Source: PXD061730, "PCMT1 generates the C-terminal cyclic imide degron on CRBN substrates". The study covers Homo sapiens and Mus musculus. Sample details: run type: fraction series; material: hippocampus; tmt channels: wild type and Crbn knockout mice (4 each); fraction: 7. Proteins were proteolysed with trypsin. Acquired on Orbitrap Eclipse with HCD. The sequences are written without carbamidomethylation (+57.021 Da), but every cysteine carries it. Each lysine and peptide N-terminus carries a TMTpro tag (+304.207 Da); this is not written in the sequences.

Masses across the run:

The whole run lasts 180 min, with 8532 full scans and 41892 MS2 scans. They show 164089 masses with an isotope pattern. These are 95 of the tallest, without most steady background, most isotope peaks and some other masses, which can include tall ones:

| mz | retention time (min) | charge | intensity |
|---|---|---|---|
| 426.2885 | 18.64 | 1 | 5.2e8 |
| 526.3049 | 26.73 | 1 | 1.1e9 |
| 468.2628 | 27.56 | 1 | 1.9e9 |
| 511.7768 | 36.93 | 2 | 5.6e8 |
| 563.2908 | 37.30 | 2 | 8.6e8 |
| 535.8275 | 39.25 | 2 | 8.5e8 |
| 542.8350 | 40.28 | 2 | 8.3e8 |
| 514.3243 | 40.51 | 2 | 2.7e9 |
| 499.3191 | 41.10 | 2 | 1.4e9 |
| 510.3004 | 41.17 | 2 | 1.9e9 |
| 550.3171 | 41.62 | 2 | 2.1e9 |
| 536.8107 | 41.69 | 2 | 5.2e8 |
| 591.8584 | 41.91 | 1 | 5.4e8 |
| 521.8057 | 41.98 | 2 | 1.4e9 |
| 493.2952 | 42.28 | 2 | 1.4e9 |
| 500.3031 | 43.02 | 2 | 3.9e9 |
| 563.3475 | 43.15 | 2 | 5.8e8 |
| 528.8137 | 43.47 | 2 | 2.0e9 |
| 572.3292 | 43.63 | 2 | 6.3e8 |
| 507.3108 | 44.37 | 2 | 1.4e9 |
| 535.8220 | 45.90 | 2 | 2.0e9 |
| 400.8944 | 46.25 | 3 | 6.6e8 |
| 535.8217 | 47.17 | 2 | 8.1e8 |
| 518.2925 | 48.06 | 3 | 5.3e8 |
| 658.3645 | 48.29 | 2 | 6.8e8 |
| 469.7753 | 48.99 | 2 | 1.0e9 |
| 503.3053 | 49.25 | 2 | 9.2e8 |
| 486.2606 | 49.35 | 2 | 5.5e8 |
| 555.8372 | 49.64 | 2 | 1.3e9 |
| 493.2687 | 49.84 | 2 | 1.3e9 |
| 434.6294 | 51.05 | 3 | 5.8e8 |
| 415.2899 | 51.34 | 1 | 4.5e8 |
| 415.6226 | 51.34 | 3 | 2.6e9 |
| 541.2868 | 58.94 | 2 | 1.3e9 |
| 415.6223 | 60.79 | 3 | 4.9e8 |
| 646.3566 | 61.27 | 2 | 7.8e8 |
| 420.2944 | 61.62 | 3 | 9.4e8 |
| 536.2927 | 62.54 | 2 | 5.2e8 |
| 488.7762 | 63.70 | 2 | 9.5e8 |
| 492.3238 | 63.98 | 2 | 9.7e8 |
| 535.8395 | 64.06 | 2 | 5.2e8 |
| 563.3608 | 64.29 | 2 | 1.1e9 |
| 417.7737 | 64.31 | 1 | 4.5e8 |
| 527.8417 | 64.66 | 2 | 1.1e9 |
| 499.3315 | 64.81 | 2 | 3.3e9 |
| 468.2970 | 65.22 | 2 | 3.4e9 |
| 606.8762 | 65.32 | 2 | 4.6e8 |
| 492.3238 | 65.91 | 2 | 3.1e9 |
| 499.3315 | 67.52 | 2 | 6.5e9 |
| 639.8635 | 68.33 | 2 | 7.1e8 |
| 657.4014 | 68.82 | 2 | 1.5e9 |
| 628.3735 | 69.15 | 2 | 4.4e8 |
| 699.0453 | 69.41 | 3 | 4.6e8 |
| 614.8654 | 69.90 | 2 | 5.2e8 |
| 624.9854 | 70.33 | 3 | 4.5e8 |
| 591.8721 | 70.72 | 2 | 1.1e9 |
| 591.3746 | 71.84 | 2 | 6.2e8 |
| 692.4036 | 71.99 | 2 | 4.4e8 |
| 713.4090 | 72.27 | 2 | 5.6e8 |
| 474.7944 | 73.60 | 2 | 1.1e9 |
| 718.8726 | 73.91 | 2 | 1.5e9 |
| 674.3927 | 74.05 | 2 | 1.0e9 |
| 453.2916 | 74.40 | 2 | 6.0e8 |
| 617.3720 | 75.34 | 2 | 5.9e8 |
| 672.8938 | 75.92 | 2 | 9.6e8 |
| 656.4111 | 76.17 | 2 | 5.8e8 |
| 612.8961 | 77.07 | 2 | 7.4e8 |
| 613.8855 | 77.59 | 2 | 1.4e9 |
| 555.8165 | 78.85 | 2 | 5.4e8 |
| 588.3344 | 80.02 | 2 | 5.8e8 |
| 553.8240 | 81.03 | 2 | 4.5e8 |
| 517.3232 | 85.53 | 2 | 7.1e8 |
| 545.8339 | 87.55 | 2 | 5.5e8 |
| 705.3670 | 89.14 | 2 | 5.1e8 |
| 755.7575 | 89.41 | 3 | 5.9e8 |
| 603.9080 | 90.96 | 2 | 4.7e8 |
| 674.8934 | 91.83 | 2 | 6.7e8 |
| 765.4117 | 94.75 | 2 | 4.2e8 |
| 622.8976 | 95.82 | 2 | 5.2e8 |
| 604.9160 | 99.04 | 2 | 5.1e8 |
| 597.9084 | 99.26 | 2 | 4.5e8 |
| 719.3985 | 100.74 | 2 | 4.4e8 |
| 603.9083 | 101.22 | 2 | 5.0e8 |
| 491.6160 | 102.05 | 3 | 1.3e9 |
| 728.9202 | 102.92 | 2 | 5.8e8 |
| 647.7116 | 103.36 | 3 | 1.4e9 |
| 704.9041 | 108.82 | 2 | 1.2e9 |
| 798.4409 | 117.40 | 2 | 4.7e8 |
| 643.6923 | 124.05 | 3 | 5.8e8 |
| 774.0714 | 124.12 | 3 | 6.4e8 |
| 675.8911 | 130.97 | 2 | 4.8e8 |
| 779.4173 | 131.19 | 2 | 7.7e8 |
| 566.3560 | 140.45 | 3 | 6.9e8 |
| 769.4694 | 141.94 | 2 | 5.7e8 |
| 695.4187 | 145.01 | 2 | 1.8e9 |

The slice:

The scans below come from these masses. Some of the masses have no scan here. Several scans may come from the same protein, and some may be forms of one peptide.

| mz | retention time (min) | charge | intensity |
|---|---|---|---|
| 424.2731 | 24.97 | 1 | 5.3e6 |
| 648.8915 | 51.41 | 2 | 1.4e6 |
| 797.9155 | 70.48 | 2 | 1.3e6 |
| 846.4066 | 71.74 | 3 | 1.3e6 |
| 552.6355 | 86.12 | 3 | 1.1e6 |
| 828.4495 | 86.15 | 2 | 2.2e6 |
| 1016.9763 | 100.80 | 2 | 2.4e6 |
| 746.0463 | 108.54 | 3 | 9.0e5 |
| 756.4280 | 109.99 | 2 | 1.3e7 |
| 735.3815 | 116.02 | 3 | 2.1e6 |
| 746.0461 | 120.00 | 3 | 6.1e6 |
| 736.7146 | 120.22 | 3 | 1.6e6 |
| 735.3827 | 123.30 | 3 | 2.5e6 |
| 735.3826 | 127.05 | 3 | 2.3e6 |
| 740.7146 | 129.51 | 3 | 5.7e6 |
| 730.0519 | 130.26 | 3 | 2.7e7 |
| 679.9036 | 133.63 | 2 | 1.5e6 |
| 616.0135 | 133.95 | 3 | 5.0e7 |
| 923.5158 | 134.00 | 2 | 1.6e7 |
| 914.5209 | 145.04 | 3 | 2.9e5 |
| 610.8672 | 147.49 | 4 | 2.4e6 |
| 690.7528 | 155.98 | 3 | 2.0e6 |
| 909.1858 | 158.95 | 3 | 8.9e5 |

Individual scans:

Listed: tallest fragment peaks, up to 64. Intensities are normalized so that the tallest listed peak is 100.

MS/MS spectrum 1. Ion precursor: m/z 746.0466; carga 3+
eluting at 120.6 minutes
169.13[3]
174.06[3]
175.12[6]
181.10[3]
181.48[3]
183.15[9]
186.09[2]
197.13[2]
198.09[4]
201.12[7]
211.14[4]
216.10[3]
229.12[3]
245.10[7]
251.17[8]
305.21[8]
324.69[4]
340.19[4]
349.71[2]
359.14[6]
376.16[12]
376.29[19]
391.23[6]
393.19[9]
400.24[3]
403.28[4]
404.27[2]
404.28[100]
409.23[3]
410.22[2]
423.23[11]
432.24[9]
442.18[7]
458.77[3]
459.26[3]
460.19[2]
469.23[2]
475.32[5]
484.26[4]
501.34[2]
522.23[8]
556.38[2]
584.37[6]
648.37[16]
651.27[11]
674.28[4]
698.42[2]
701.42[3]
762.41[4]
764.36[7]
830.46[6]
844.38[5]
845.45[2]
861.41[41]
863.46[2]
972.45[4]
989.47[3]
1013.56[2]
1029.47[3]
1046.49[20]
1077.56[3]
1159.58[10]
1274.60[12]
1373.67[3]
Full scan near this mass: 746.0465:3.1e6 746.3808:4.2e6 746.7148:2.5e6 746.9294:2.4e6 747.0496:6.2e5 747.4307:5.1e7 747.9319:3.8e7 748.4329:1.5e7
Plausible peptides:
- VPM(ox)NTVDLGQPIEEW(diox)R | very likely
From: Synaptotagmin-2 (Syt2, P46097)
What each peak is: 175.12 is y1, 183.15 is internal-PI-CO, 186.09 is internal-GQ, 198.09 is internal-NT-H2O, 201.12 is internal-TV, 211.14 is internal-PI, 216.10 is internal-NT, 229.12 is internal-DL, 245.10 is internal-PM(ox), 305.21 is tag ion, 340.19 is internal-PIE, 359.14 is internal-PM(ox)N, 376.16 is y2-NH3, 376.29 is a1, 393.19 is y2, 404.28 is b1, 460.19 is internal-PM(ox)NT, 469.23 is internal-PIEE, 501.34 is b2, 522.23 is y3, 584.37 is b3-CH4SO, 648.37 is b3, 651.27 is y4, 674.28 is internal-PM(ox)NTVD, 698.42 is b4-CH4SO, 762.41 is b4, 764.36 is y5, 844.38 is y6-NH3, 845.45 is b5-H2O, 861.41 is y6, 863.46 is b5, 972.45 is y7-NH3, 989.47 is y7, 1013.56 is b7-CH4SO, 1029.47 is y8-NH3, 1046.49 is y8, 1077.56 is b7, 1159.58 is y9, 1274.60 is y10, 1373.67 is y11

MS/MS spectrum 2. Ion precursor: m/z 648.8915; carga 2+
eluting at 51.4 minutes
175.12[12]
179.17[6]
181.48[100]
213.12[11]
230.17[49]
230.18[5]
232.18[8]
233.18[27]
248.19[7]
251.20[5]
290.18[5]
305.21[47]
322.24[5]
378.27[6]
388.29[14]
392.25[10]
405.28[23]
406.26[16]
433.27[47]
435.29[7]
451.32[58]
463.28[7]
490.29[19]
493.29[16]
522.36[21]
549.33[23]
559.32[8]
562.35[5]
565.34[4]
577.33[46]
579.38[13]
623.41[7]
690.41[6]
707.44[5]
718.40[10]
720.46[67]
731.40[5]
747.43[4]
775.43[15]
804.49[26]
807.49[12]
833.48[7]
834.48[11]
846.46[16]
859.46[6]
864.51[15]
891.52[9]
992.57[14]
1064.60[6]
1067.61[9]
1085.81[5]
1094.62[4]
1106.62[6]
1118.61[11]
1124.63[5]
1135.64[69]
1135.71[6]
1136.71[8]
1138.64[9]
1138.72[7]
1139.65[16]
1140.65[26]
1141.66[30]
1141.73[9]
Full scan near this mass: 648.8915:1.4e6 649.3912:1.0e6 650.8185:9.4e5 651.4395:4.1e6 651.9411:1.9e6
Plausible peptides:
- QGSPTAK | near certain
From: IQ motif and SEC7 domain-containing protein 3 (Iqsec3, Q3TES0)
What each peak is: 305.21 is tag ion, 405.28 is a1, 433.27 is b1, 451.32 is y1, 490.29 is b2, 522.36 is y2, 549.33 is a3, 559.32 is b3-H2O, 577.33 is b3, 623.41 is y3, 720.46 is y4, 747.43 is a5, 775.43 is b5, 807.49 is y5, 846.46 is b6, 864.51 is y6

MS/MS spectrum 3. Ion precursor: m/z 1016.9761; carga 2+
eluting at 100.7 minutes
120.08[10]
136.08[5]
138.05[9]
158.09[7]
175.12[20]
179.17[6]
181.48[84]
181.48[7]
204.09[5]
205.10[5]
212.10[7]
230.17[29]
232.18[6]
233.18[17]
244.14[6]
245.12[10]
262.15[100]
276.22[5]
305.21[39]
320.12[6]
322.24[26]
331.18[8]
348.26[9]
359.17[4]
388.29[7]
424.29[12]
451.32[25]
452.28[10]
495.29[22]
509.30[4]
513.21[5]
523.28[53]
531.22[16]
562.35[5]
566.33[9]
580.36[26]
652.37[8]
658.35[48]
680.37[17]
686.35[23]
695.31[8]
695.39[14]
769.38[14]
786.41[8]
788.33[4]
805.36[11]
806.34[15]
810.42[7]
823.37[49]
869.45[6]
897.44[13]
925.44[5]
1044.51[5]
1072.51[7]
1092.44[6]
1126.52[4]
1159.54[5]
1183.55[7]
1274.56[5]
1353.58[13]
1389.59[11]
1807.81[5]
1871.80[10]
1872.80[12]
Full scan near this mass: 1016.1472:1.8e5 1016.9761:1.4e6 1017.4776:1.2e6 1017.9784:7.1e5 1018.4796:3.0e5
Plausible peptides: no confident match

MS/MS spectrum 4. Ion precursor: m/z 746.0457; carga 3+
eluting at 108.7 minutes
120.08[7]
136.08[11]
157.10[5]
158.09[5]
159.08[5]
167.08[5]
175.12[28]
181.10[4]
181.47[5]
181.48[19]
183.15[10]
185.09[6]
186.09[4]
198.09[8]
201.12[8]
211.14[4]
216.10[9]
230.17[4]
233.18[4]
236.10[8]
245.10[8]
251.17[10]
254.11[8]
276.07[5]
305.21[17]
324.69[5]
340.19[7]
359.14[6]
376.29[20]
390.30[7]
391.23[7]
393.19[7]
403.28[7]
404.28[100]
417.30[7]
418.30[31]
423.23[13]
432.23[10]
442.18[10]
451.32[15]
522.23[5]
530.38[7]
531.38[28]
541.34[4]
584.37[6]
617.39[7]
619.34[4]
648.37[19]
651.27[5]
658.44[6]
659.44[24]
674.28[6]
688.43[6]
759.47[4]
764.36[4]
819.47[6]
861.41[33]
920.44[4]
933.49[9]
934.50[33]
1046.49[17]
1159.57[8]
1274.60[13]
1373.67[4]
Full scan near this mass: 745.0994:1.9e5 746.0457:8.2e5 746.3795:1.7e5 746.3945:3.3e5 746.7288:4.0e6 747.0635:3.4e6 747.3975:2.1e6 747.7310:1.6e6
The same precursor as scan 1, but 12 min earlier. Shared peaks include scan 1's y3, y4, y5, y6, y8, y9, y10 and y11.
Plausible peptides:
- VPM(ox)NTVDLGQPIEEW(diox)R | very likely
From: Synaptotagmin-2 (Syt2, P46097)
What each peak is: 158.09 is y1-NH3, 175.12 is y1, 305.21 is tag ion, 340.19 is internal-PIE, 359.14 is internal-PM(ox)N, 376.29 is a1, 393.19 is y2, 404.28 is b1, 522.23 is y3, 584.37 is b3-CH4SO, 648.37 is b3, 651.27 is y4, 674.28 is internal-PM(ox)NTVD, 764.36 is y5, 861.41 is y6, 1046.49 is y8, 1159.57 is y9, 1274.60 is y10, 1373.67 is y11

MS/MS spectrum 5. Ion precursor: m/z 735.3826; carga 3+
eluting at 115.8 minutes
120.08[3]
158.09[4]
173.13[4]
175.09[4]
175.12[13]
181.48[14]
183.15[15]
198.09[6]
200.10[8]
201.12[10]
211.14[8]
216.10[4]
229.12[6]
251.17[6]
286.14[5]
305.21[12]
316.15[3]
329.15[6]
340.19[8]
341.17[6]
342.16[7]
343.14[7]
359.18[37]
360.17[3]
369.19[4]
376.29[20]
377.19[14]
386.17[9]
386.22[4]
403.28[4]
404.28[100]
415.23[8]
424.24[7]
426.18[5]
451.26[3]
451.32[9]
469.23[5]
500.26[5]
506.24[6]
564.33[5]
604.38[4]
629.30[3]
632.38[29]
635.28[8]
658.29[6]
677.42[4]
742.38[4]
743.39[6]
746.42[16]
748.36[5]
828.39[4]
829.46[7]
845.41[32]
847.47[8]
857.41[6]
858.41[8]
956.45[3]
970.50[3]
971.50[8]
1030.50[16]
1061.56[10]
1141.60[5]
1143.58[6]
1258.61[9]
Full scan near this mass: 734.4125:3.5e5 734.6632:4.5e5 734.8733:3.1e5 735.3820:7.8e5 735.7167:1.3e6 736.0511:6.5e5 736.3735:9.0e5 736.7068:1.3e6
Plausible peptides:
- VPMNTVDLGQPIEEW(ox)R | very likely
From: Synaptotagmin-2 (Syt2, P46097)
What each peak is: 158.09 is y1-NH3, 173.13 is internal-TV-CO, 175.12 is y1, 183.15 is internal-PI-CO, 198.09 is internal-NT-H2O, 201.12 is internal-TV, 211.14 is internal-PI, 216.10 is internal-NT, 229.12 is internal-DL, 286.14 is internal-DLG, 305.21 is tag ion, 316.15 is internal-TVD, 340.19 is internal-PIE, 343.14 is internal-PMN, 359.18 is y2-H2O, 360.17 is y2-NH3, 376.29 is a1, 377.19 is y2, 404.28 is b1, 469.23 is internal-PIEE, 506.24 is y3, 604.38 is a3, 632.38 is b3, 635.28 is y4, 658.29 is internal-PMNTVD, 746.42 is b4, 748.36 is y5, 828.39 is y6-NH3, 829.46 is b5-H2O, 845.41 is y6, 847.47 is b5, 956.45 is y7-NH3, 1030.50 is y8, 1061.56 is b7, 1143.58 is y9, 1258.61 is y10

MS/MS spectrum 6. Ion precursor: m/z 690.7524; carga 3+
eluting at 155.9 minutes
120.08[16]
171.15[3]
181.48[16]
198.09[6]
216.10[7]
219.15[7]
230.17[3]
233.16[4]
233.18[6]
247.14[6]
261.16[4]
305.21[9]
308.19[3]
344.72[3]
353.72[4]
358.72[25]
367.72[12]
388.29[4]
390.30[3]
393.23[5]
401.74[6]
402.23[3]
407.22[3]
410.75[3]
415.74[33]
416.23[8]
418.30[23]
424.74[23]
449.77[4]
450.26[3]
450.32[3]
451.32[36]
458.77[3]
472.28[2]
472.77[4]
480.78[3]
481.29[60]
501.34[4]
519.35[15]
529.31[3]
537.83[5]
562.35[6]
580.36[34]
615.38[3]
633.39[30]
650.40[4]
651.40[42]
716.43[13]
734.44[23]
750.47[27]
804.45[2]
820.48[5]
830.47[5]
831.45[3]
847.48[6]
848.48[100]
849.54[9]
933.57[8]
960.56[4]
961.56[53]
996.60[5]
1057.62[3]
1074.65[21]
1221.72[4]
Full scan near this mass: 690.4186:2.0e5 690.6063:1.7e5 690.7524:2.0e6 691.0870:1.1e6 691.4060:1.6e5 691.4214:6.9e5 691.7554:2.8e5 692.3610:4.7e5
Plausible peptides:
- LTNTNLLFVVAEK | near certain
From: Voltage-dependent calcium channel subunit alpha-2/delta-2 (Cacna2d2, Q6PHS9)
What each peak is: 120.08 is imm F, 198.09 is internal-TN-H2O, 216.10 is internal-TN, 219.15 is internal-FV-CO, 233.16 is internal-LF-CO, 247.14 is internal-FV, 261.16 is internal-LF, 305.21 is tag ion, 390.30 is a1, 418.30 is b1, 451.32 is y1, 501.34 is b2-H2O, 519.35 is b2, 562.35 is y2-H2O, 580.36 is y2, 615.38 is b3-H2O, 633.39 is b3, 651.40 is y3, 716.43 is b4-H2O, 734.44 is b4, 750.47 is y4, 820.48 is a5, 830.47 is b5-H2O, 831.45 is b5-NH3, 848.48 is b5, 849.54 is y5, 933.57 is a6, 961.56 is b6, 996.60 is y6, 1057.62 is b7-NH3, 1074.65 is b7, 1221.72 is b8

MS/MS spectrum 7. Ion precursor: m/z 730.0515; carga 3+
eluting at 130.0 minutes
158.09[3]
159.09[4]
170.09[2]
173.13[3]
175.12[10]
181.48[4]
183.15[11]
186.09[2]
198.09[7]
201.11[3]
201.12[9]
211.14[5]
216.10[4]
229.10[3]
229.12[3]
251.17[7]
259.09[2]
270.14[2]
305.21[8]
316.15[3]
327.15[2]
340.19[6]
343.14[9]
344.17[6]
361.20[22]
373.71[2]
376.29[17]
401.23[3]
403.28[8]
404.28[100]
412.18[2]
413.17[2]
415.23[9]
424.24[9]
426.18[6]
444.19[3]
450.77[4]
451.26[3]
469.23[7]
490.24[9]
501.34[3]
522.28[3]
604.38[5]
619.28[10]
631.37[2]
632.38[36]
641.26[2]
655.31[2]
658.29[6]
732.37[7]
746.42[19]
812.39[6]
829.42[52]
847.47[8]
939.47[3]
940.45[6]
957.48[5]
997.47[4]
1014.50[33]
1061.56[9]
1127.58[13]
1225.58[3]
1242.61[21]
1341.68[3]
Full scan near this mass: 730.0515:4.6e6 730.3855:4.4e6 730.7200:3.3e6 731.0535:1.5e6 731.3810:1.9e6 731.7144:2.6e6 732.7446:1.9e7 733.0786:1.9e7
Against scan 5, the neutral mass is about 15.99 Da lighter. Shared peaks include scan 5's b1, b3, b4, b5, b7 and y1. Shifted by that mass: that scan's y2 to 361.20, y3 to 490.24, y4 to 619.28, y5 to 732.37, y6 to 829.42.
Plausible peptides:
- VPMNTVDLGQPIEEWR | near certain
From: Synaptotagmin-2 (Syt2, P46097)
What each peak is: 158.09 is y1-NH3, 159.09 is imm W, 173.13 is internal-TV-CO, 175.12 is y1, 183.15 is internal-PI-CO, 186.09 is internal-GQ, 198.09 is internal-NT-H2O, 201.11 is internal-PM-CO, 201.12 is internal-TV, 211.14 is internal-PI, 216.10 is internal-NT, 229.10 is internal-PM, 229.12 is internal-DL, 259.09 is internal-EE, 305.21 is tag ion, 316.15 is internal-TVD, 340.19 is internal-PIE, 343.14 is internal-PMN, 344.17 is y2-NH3, 361.20 is y2, 376.29 is a1, 404.28 is b1, 444.19 is internal-PMNT, 469.23 is internal-PIEE, 490.24 is y3, 501.34 is b2, 604.38 is a3, 619.28 is y4, 632.38 is b3, 655.31 is internal-PIEEW, 658.29 is internal-PMNTVD, 732.37 is y5, 746.42 is b4, 812.39 is y6-NH3, 829.42 is y6, 847.47 is b5, 939.47 is y7-H2O, 940.45 is y7-NH3, 957.48 is y7, 997.47 is y8-NH3, 1014.50 is y8, 1061.56 is b7, 1127.58 is y9, 1225.58 is y10-NH3, 1242.61 is y10, 1341.68 is y11

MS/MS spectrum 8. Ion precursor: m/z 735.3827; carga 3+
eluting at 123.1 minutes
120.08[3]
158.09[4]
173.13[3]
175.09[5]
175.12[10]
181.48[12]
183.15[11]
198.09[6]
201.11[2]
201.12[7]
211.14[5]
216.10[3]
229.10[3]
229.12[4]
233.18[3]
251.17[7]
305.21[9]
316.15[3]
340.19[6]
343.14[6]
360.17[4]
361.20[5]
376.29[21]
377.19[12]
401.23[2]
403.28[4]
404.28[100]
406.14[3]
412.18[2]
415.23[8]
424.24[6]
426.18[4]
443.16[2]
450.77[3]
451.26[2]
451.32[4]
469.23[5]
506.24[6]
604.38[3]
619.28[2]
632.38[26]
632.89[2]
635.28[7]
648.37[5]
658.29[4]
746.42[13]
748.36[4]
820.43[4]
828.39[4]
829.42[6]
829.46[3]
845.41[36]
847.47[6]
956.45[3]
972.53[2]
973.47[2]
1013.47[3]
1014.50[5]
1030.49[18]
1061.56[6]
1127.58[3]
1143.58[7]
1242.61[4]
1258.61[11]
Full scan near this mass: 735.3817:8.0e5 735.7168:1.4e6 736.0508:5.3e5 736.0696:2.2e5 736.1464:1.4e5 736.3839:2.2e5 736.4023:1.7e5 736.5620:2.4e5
Same precursor as scan 5, but 7 min later. Shared peaks include that scan's y2, y3, y4, y5, y6, y8, y9 and y10.
Plausible peptides:
- VPMNTVDLGQPIEEW(ox)R | near certain
From: Synaptotagmin-2 (Syt2, P46097)
What each peak is: 158.09 is y1-NH3, 173.13 is internal-TV-CO, 175.12 is y1, 183.15 is internal-PI-CO, 198.09 is internal-NT-H2O, 201.11 is internal-PM-CO, 201.12 is internal-TV, 211.14 is internal-PI, 216.10 is internal-NT, 229.10 is internal-PM, 229.12 is internal-DL, 305.21 is tag ion, 316.15 is internal-TVD, 340.19 is internal-PIE, 343.14 is internal-PMN, 360.17 is y2-NH3, 376.29 is a1, 377.19 is y2, 404.28 is b1, 469.23 is internal-PIEE, 506.24 is y3, 604.38 is a3, 632.38 is b3, 635.28 is y4, 658.29 is internal-PMNTVD, 746.42 is b4, 748.36 is y5, 828.39 is y6-NH3, 829.46 is b5-H2O, 845.41 is y6, 847.47 is b5, 956.45 is y7-NH3, 973.47 is y7, 1013.47 is y8-NH3, 1030.49 is y8, 1061.56 is b7, 1143.58 is y9, 1258.61 is y10

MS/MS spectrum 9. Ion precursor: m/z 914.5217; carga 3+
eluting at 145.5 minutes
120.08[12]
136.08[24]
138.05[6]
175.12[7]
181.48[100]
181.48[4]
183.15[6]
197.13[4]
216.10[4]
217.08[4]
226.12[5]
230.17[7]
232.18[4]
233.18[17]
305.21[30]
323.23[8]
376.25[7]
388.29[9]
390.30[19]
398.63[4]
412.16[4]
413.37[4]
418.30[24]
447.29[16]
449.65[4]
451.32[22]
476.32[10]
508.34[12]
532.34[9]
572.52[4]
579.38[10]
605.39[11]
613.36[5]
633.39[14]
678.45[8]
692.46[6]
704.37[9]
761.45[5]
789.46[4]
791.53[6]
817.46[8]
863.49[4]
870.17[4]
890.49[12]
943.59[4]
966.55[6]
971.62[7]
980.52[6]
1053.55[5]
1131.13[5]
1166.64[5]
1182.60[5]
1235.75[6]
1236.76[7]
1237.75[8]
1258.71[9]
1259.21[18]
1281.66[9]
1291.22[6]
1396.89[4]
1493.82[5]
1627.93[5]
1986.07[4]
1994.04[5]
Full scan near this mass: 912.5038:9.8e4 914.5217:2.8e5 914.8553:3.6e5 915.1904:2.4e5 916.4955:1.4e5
Plausible peptides:
- INTQEYLDVLGRPM(ox)VLAGK | near certain
From: Voltage-dependent calcium channel subunit alpha-2/delta-2 (Cacna2d2, Q6PHS9)
What each peak is: 136.08 is imm Y, 305.21 is tag ion, 390.30 is a1, 418.30 is b1, 451.32 is y1, 508.34 is y2, 532.34 is b2, 579.38 is y3, 605.39 is a3, 633.39 is b3, 692.46 is y4, 761.45 is b4, 791.53 is y5, 890.49 is b5, 971.62 is y7-CH4SO, 1053.55 is b6, 1166.64 is b7, 1281.66 is b8, 1396.89 is y11-CH4SO, 1493.82 is b10

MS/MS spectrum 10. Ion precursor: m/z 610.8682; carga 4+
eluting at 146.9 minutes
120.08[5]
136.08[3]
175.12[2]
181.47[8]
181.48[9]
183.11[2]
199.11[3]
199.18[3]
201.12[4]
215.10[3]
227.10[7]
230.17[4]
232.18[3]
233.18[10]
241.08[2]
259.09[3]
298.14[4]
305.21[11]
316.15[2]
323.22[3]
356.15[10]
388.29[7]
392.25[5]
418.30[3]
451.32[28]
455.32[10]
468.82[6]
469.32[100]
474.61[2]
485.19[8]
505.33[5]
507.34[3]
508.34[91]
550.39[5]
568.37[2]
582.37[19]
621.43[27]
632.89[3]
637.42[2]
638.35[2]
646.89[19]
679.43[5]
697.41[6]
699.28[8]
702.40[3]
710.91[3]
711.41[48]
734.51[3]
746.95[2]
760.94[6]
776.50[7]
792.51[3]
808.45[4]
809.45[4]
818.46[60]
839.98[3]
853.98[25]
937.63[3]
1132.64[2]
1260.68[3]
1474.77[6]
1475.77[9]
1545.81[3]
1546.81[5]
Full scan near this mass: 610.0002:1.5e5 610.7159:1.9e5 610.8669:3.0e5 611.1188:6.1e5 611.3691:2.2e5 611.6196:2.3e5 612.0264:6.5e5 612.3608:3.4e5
Plausible peptides:
- SLKPEEEVDALLGK | near certain
From: Synaptotagmin-2 (Syt2, P46097)
What each peak is: 199.11 is internal-PE-CO, 215.10 is internal-VD, 227.10 is internal-PE, 241.08 is internal-EE-H2O, 259.09 is internal-EE, 305.21 is tag ion, 356.15 is internal-PEE, 392.25 is b1, 451.32 is y1, 469.32 is b3++, 485.19 is internal-PEEE, 505.33 is b2, 508.34 is y2, 582.37 is b5++, 621.43 is y3, 646.89 is b6++, 699.28 is internal-PEEEVD, 702.40 is b7-H2O++, 711.41 is b7++, 734.51 is y4, 760.94 is b8++, 809.45 is b9-H2O++, 818.46 is b9++, 853.98 is b10++, 937.63 is b3

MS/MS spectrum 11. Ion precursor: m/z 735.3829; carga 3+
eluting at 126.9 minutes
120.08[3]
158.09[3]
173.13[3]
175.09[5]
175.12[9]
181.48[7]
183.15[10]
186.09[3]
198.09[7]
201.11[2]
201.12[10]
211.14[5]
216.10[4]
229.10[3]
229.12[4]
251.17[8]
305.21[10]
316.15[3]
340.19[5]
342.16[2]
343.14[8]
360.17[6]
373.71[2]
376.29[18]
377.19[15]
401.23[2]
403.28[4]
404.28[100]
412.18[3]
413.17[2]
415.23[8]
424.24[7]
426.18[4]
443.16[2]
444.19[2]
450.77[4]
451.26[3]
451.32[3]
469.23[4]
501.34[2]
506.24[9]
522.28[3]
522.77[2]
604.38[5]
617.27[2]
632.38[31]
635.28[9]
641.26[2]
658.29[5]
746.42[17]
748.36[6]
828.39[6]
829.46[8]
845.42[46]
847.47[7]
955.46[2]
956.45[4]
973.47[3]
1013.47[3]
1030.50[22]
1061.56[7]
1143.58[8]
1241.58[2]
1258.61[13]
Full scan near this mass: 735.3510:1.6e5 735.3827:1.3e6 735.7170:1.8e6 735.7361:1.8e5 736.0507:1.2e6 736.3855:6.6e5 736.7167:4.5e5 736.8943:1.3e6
The same precursor as scan 8, but 4 min later. The peaks in common include scan 8's y3, y4, y5, y6, y7, y8, y9 and y10.
Plausible peptides:
- VPMNTVDLGQPIEEW(ox)R | very likely
From: Synaptotagmin-2 (Syt2, P46097)
What each peak is: 158.09 is y1-NH3, 173.13 is internal-TV-CO, 175.12 is y1, 183.15 is internal-PI-CO, 186.09 is internal-GQ, 198.09 is internal-NT-H2O, 201.11 is internal-PM-CO, 201.12 is internal-TV, 211.14 is internal-PI, 216.10 is internal-NT, 229.10 is internal-PM, 229.12 is internal-DL, 305.21 is tag ion, 316.15 is internal-TVD, 340.19 is internal-PIE, 343.14 is internal-PMN, 360.17 is y2-NH3, 376.29 is a1, 377.19 is y2, 404.28 is b1, 444.19 is internal-PMNT, 469.23 is internal-PIEE, 501.34 is b2, 506.24 is y3, 604.38 is a3, 617.27 is y4-H2O, 632.38 is b3, 635.28 is y4, 658.29 is internal-PMNTVD, 746.42 is b4, 748.36 is y5, 828.39 is y6-NH3, 829.46 is b5-H2O, 845.42 is y6, 847.47 is b5, 955.46 is y7-H2O, 956.45 is y7-NH3, 973.47 is y7, 1013.47 is y8-NH3, 1030.50 is y8, 1061.56 is b7, 1143.58 is y9, 1241.58 is y10-NH3, 1258.61 is y10

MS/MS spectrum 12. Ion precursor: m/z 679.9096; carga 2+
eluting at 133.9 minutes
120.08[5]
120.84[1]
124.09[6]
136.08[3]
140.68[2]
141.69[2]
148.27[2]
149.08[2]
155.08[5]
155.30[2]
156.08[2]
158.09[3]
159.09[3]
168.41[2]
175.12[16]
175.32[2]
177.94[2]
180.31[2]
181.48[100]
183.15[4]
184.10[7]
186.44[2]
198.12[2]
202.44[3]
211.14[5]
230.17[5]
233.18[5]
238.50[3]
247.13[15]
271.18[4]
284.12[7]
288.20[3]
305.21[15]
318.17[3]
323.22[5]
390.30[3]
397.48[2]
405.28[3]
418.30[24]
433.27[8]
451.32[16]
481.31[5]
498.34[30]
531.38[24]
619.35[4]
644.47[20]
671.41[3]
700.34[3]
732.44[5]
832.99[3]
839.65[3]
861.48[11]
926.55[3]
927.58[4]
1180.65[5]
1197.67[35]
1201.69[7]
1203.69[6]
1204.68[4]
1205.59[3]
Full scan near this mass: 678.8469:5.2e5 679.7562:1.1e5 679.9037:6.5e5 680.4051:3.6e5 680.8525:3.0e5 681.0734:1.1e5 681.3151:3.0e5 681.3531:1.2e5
Plausible peptides:
- QWLEPLLR | near certain
From: Acyl-CoA dehydrogenase family member 11 (Acad11, Q80XL6)
What each peak is: 158.09 is y1-NH3, 159.09 is imm W, 175.12 is y1, 271.18 is y2-NH3, 288.20 is y2, 305.21 is tag ion, 405.28 is a1, 433.27 is b1, 481.31 is y4-NH3, 498.34 is y4, 619.35 is b2, 732.44 is b3, 861.48 is b4, 926.55 is y7

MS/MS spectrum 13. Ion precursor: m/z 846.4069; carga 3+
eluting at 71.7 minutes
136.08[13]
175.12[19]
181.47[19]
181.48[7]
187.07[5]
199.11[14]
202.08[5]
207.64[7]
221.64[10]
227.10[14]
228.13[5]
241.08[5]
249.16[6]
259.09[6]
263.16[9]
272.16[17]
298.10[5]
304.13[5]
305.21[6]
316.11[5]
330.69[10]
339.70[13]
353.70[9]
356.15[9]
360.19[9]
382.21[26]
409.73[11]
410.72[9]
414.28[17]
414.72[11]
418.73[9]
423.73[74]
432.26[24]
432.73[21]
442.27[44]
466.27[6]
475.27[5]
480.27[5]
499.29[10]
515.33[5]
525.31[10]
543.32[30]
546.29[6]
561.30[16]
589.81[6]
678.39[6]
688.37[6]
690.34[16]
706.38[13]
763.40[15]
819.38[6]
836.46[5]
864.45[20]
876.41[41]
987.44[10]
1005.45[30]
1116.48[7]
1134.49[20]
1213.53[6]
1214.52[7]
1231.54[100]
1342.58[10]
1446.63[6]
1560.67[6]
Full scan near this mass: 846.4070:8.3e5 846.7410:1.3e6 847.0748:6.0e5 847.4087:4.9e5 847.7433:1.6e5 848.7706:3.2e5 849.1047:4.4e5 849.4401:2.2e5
Plausible peptides:
- HTYGTINSQPEEGEEESGLR | near certain
From: Osmosensitive cation channel TMEM63C (Tmem63c, Q8CBX0)
What each peak is: 136.08 is imm Y, 175.12 is y1, 187.07 is internal-EG, 199.11 is internal-PE-CO, 202.08 is internal-NS, 221.64 is b1++, 227.10 is internal-PE, 228.13 is internal-IN, 241.08 is internal-EE-H2O, 259.09 is internal-EE, 263.16 is b2-H2O++, 272.16 is b2++, 298.10 is internal-EEG-H2O, 305.21 is tag ion, 316.11 is internal-EEG, 353.70 is b3++, 356.15 is internal-PEE, 382.21 is b4++, 414.28 is a1, 423.73 is b5-H2O++, 432.26 is y4, 432.73 is b5++, 442.27 is b1, 480.27 is b6-H2O++, 515.33 is a2, 525.31 is b2-H2O, 543.32 is b2, 546.29 is b7++, 561.30 is y5, 589.81 is b8++, 678.39 is a3, 688.37 is b3-H2O, 690.34 is y6, 706.38 is b3, 763.40 is b4, 819.38 is y7, 836.46 is a5, 864.45 is b5, 876.41 is y8, 987.44 is y9-H2O, 1005.45 is y9, 1116.48 is y10-H2O, 1134.49 is y10, 1213.53 is y11-H2O, 1214.52 is y11-NH3, 1231.54 is y11, 1342.58 is y12-NH3, 1446.63 is y13, 1560.67 is y14

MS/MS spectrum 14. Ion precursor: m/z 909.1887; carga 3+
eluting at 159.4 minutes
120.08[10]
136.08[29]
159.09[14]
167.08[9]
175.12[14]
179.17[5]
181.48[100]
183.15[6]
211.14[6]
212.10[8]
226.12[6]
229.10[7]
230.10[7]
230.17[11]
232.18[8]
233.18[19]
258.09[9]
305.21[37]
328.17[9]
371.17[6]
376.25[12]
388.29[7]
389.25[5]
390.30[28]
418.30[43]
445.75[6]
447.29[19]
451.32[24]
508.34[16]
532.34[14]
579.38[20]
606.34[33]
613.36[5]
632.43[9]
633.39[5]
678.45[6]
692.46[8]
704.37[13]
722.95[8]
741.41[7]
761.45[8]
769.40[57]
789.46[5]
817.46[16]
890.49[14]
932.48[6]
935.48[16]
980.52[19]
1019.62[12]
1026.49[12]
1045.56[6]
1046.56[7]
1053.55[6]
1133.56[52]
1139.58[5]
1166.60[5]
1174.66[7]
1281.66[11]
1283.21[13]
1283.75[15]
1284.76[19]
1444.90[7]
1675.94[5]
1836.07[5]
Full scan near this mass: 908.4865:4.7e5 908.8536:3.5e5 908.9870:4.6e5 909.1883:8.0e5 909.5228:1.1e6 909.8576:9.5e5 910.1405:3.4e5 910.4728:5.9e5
Against scan 9, this peptide measures about 16.00 Da lighter. Shared peaks include scan 9's b4, b5, b6, b8, y1, y2, y3 and y4.
Plausible peptides:
- INTQEYLDVLGRPMVLAGK | near certain
From: Voltage-dependent calcium channel subunit alpha-2/delta-2 (Cacna2d2, Q6PHS9)
What each peak is: 136.08 is imm Y, 305.21 is tag ion, 328.17 is internal-PMV, 390.30 is a1, 418.30 is b1, 451.32 is y1, 508.34 is y2, 532.34 is b2, 579.38 is y3, 633.39 is b3, 692.46 is y4, 722.95 is y11++, 761.45 is b4, 890.49 is b5, 1019.62 is y7, 1053.55 is b6, 1281.66 is b8, 1444.90 is y11, 1836.07 is y14

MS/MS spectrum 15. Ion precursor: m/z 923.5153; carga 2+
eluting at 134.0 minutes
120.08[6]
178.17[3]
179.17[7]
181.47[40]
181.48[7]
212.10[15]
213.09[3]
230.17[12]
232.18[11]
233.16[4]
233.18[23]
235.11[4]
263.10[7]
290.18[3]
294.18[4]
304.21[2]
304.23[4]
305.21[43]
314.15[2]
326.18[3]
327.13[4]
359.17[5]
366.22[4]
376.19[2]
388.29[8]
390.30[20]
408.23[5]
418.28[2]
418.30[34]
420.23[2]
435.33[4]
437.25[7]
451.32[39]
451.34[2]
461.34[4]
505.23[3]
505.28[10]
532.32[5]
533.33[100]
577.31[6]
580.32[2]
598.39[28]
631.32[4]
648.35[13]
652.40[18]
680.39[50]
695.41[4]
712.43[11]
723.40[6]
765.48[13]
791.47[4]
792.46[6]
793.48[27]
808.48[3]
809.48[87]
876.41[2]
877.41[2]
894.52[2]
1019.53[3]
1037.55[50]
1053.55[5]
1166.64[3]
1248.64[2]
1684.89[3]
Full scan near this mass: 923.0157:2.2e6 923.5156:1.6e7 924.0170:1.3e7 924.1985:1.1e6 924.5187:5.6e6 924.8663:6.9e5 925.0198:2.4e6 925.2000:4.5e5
Plausible peptides:
- LDFIEDPNFK | near certain
From: Voltage-dependent calcium channel subunit alpha-2/delta-2 (Cacna2d2, Q6PHS9)
What each peak is: 120.08 is imm F, 212.10 is internal-PN, 213.09 is internal-DP, 235.11 is internal-DF-CO, 263.10 is internal-DF, 305.21 is tag ion, 327.13 is internal-DPN, 359.17 is internal-PNF, 376.19 is internal-DFI, 390.30 is a1, 418.30 is b1, 451.32 is y1, 505.23 is internal-DFIE, 533.33 is b2, 598.39 is y2, 648.35 is y8-H2O++, 652.40 is a3, 680.39 is b3, 695.41 is y3-NH3, 712.43 is y3, 765.48 is a4, 791.47 is y4-H2O, 792.46 is y4-NH3, 793.48 is b4, 809.48 is y4, 1019.53 is b6-H2O, 1037.55 is b6, 1053.55 is y6, 1166.64 is y7, 1248.64 is b8

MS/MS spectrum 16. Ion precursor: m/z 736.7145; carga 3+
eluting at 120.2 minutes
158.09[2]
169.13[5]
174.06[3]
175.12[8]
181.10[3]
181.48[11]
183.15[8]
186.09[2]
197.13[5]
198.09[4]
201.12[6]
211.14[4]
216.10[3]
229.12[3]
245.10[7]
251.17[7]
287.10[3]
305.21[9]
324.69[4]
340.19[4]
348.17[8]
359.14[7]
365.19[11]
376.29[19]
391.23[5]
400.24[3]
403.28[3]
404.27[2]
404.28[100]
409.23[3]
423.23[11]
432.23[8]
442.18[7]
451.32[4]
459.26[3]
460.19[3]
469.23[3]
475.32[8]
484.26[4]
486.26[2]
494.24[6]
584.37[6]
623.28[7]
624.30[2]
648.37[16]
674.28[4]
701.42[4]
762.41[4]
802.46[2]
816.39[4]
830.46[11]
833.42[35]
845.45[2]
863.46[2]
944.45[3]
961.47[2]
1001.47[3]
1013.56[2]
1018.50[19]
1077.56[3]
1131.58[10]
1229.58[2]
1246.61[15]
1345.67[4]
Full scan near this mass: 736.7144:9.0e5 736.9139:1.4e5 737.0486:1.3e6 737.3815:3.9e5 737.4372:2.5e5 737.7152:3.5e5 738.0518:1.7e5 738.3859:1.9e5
Relative to scan 4, the neutral mass is about 27.99 Da lighter. Recurring here: that scan's b1, b3 and y1. Shifted by that mass: scan 4's y2 to 365.19, y3 to 494.24, y4 to 623.28, y6 to 833.42, y8 to 1018.50.
Plausible peptides:
- VPM(ox)NTVDLGQPIEEW(kyn)R | very likely
From: Synaptotagmin-2 (Syt2, P46097)
What each peak is: 158.09 is y1-NH3, 175.12 is y1, 183.15 is internal-PI-CO, 186.09 is internal-GQ, 198.09 is internal-NT-H2O, 201.12 is internal-TV, 211.14 is internal-PI, 216.10 is internal-NT, 229.12 is internal-DL, 245.10 is internal-PM(ox), 305.21 is tag ion, 340.19 is internal-PIE, 348.17 is y2-NH3, 359.14 is internal-PM(ox)N, 365.19 is y2, 376.29 is a1, 404.28 is b1, 460.19 is internal-PM(ox)NT, 469.23 is internal-PIEE, 494.24 is y3, 584.37 is b3-CH4SO, 623.28 is y4, 648.37 is b3, 674.28 is internal-PM(ox)NTVD, 762.41 is b4, 816.39 is y6-NH3, 833.42 is y6, 845.45 is b5-H2O, 863.46 is b5, 944.45 is y7-NH3, 961.47 is y7, 1001.47 is y8-NH3, 1013.56 is b7-CH4SO, 1018.50 is y8, 1077.56 is b7, 1131.58 is y9, 1229.58 is y10-NH3, 1246.61 is y10, 1345.67 is y11

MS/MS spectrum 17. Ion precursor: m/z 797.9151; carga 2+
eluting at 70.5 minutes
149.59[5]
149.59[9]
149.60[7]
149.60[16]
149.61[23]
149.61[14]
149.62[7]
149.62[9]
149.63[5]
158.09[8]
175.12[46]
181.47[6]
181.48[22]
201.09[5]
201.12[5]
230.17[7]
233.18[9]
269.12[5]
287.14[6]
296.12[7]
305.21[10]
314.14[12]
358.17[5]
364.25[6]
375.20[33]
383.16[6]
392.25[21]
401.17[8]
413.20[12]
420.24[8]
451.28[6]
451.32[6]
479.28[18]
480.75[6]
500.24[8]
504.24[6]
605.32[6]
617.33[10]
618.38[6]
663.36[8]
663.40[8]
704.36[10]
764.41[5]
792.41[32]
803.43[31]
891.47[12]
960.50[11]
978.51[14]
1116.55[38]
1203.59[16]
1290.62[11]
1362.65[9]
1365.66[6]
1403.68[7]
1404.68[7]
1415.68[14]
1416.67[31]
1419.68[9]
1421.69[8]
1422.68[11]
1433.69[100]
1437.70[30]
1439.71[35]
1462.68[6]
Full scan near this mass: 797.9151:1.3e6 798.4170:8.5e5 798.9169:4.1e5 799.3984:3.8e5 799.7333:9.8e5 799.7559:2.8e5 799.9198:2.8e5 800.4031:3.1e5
Plausible peptides:
- SSPSEVSLEAER | near certain
From: Osmosensitive cation channel TMEM63C (Tmem63c, Q8CBX0)
What each peak is: 158.09 is y1-NH3, 175.12 is y1, 287.14 is y2-NH3, 296.12 is internal-PSE-H2O, 305.21 is tag ion, 314.14 is internal-PSE, 358.17 is y3-NH3, 364.25 is a1, 375.20 is y3, 392.25 is b1, 401.17 is internal-SPSE, 413.20 is internal-PSEV, 451.28 is a2, 479.28 is b2, 500.24 is internal-PSEVS, 504.24 is y4, 617.33 is y5, 663.36 is b4, 704.36 is y6, 764.41 is a5, 792.41 is b5, 803.43 is y7, 891.47 is b6, 960.50 is b7-H2O, 978.51 is b7, 1116.55 is y10, 1203.59 is y11

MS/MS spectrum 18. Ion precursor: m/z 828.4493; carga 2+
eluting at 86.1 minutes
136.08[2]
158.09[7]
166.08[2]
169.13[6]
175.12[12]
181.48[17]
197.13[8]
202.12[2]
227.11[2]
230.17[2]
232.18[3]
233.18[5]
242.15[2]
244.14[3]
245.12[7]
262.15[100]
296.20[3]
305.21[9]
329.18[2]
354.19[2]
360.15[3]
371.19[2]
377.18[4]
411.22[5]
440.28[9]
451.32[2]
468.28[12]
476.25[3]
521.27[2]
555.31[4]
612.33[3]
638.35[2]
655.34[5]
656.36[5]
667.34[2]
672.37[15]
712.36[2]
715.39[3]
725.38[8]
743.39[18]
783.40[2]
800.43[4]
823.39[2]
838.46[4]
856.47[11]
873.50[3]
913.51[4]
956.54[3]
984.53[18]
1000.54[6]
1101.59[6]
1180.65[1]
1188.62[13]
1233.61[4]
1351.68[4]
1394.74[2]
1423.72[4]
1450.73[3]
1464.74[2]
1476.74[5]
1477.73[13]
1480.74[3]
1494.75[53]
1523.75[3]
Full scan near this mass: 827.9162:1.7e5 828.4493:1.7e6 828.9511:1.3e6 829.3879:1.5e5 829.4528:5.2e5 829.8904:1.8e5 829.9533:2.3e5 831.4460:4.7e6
Plausible peptides:
- YSTSLQPVVDSR | near certain
From: Glutamate receptor ionotropic, NMDA 2C (Grin2c, Q01098)
What each peak is: 136.08 is imm Y, 158.09 is y1-NH3, 169.13 is internal-PV-CO, 175.12 is y1, 197.13 is internal-PV, 242.15 is internal-LQ, 244.14 is y2-H2O, 245.12 is y2-NH3, 262.15 is y2, 296.20 is internal-PVV, 305.21 is tag ion, 329.18 is internal-SLQ, 360.15 is y3-NH3, 377.18 is y3, 411.22 is internal-PVVD, 440.28 is a1, 468.28 is b1, 476.25 is y4, 555.31 is b2, 638.35 is b3-H2O, 655.34 is y6-NH3, 656.36 is b3, 672.37 is y6, 715.39 is a4, 725.38 is b4-H2O, 743.39 is b4, 783.40 is y7-NH3, 800.43 is y7, 838.46 is b5-H2O, 856.47 is b5, 913.51 is y8, 956.54 is a6, 984.53 is b6, 1000.54 is y9, 1101.59 is y10, 1180.65 is b8, 1188.62 is y11, 1394.74 is b10, 1464.74 is b11-NH3

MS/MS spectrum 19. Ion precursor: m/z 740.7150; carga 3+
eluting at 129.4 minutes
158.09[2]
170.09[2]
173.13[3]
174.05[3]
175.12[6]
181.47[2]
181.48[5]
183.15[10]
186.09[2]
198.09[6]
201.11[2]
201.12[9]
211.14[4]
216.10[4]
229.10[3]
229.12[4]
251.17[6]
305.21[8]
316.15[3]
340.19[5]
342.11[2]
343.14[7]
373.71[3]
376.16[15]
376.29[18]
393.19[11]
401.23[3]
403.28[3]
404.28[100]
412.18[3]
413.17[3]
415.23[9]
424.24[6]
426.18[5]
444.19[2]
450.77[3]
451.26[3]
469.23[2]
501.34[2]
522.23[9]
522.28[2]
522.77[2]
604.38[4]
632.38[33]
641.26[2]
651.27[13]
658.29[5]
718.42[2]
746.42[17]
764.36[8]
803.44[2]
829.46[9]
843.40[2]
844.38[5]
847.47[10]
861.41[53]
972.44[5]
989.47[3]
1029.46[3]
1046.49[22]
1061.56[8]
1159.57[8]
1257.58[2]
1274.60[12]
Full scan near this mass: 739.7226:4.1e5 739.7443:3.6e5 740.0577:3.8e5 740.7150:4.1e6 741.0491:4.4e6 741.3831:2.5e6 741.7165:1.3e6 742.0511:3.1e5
Against scan 4, the neutral mass is about 15.99 Da lighter. The peaks in common include that scan's y2, y3, y4, y5, y6, y8, y9 and y10. Shifted by that mass: scan 4's b3 to 632.38.
Plausible peptides:
- VPMNTVDLGQPIEEW(diox)R | very likely
From: Synaptotagmin-2 (Syt2, P46097)
What each peak is: 158.09 is y1-NH3, 173.13 is internal-TV-CO, 175.12 is y1, 183.15 is internal-PI-CO, 186.09 is internal-GQ, 198.09 is internal-NT-H2O, 201.11 is internal-PM-CO, 201.12 is internal-TV, 211.14 is internal-PI, 216.10 is internal-NT, 229.10 is internal-PM, 229.12 is internal-DL, 305.21 is tag ion, 316.15 is internal-TVD, 340.19 is internal-PIE, 343.14 is internal-PMN, 376.16 is y2-NH3, 376.29 is a1, 393.19 is y2, 404.28 is b1, 444.19 is internal-PMNT, 469.23 is internal-PIEE, 501.34 is b2, 522.23 is y3, 604.38 is a3, 632.38 is b3, 651.27 is y4, 658.29 is internal-PMNTVD, 718.42 is a4, 746.42 is b4, 764.36 is y5, 829.46 is b5-H2O, 843.40 is y6-H2O, 844.38 is y6-NH3, 847.47 is b5, 861.41 is y6, 972.44 is y7-NH3, 989.47 is y7, 1029.46 is y8-NH3, 1046.49 is y8, 1061.56 is b7, 1159.57 is y9, 1257.58 is y10-NH3, 1274.60 is y10

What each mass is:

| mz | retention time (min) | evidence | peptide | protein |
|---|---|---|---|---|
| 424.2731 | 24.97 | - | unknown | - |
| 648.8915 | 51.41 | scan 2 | QGSPTAK | Iqsec3 |
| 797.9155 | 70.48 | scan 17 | SSPSEVSLEAER | Tmem63c |
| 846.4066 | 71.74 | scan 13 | HTYGTINSQPEEGEEESGLR | Tmem63c |
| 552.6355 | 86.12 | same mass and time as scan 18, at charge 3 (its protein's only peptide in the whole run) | YSTSLQPVVDSR | Grin2c (rests on one peptide) |
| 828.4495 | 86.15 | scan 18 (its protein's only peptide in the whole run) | YSTSLQPVVDSR | Grin2c (rests on one peptide) |
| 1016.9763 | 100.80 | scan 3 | unknown | - |
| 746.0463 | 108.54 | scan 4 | VPM(ox)NTVDLGQPIEEW(diox)R | Syt2 |
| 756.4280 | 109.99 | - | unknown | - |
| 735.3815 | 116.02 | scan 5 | VPMNTVDLGQPIEEW(ox)R | Syt2 |
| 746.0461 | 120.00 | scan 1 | VPM(ox)NTVDLGQPIEEW(diox)R | Syt2 |
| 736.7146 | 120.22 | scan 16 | VPM(ox)NTVDLGQPIEEW(kyn)R | Syt2 |
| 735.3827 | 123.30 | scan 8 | VPMNTVDLGQPIEEW(ox)R | Syt2 |
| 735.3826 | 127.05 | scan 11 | VPMNTVDLGQPIEEW(ox)R | Syt2 |
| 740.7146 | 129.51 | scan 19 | VPMNTVDLGQPIEEW(diox)R | Syt2 |
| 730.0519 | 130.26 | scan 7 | VPMNTVDLGQPIEEWR | Syt2 |
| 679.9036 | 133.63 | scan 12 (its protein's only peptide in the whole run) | QWLEPLLR | Acad11 (rests on one peptide) |
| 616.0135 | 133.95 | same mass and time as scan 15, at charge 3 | LDFIEDPNFK | Cacna2d2 |
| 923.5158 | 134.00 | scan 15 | LDFIEDPNFK | Cacna2d2 |
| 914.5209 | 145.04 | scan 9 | INTQEYLDVLGRPM(ox)VLAGK | Cacna2d2 |
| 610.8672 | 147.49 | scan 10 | SLKPEEEVDALLGK | Syt2 |
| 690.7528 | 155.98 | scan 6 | LTNTNLLFVVAEK | Cacna2d2 |
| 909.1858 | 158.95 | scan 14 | INTQEYLDVLGRPMVLAGK | Cacna2d2 |

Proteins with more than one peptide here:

- Scans 1, 4, 5, 7, 8, 10, 11, 16 and 19: 2 peptides of Synaptotagmin-2 (Syt2, P46097). These scans cover residues 246-261 and 407-420 of its 422 residues.
- Scans 6, 9, 14 and 15: 3 peptides of Voltage-dependent calcium channel subunit alpha-2/delta-2 (Cacna2d2, Q6PHS9). These scans cover residues 192-201, 463-481 and 1050-1062 of its 1154 residues.
- Scans 13 and 17: 2 peptides of Osmosensitive cation channel TMEM63C (Tmem63c, Q8CBX0). These scans cover residues 88-99 and 761-780 of its 802 residues.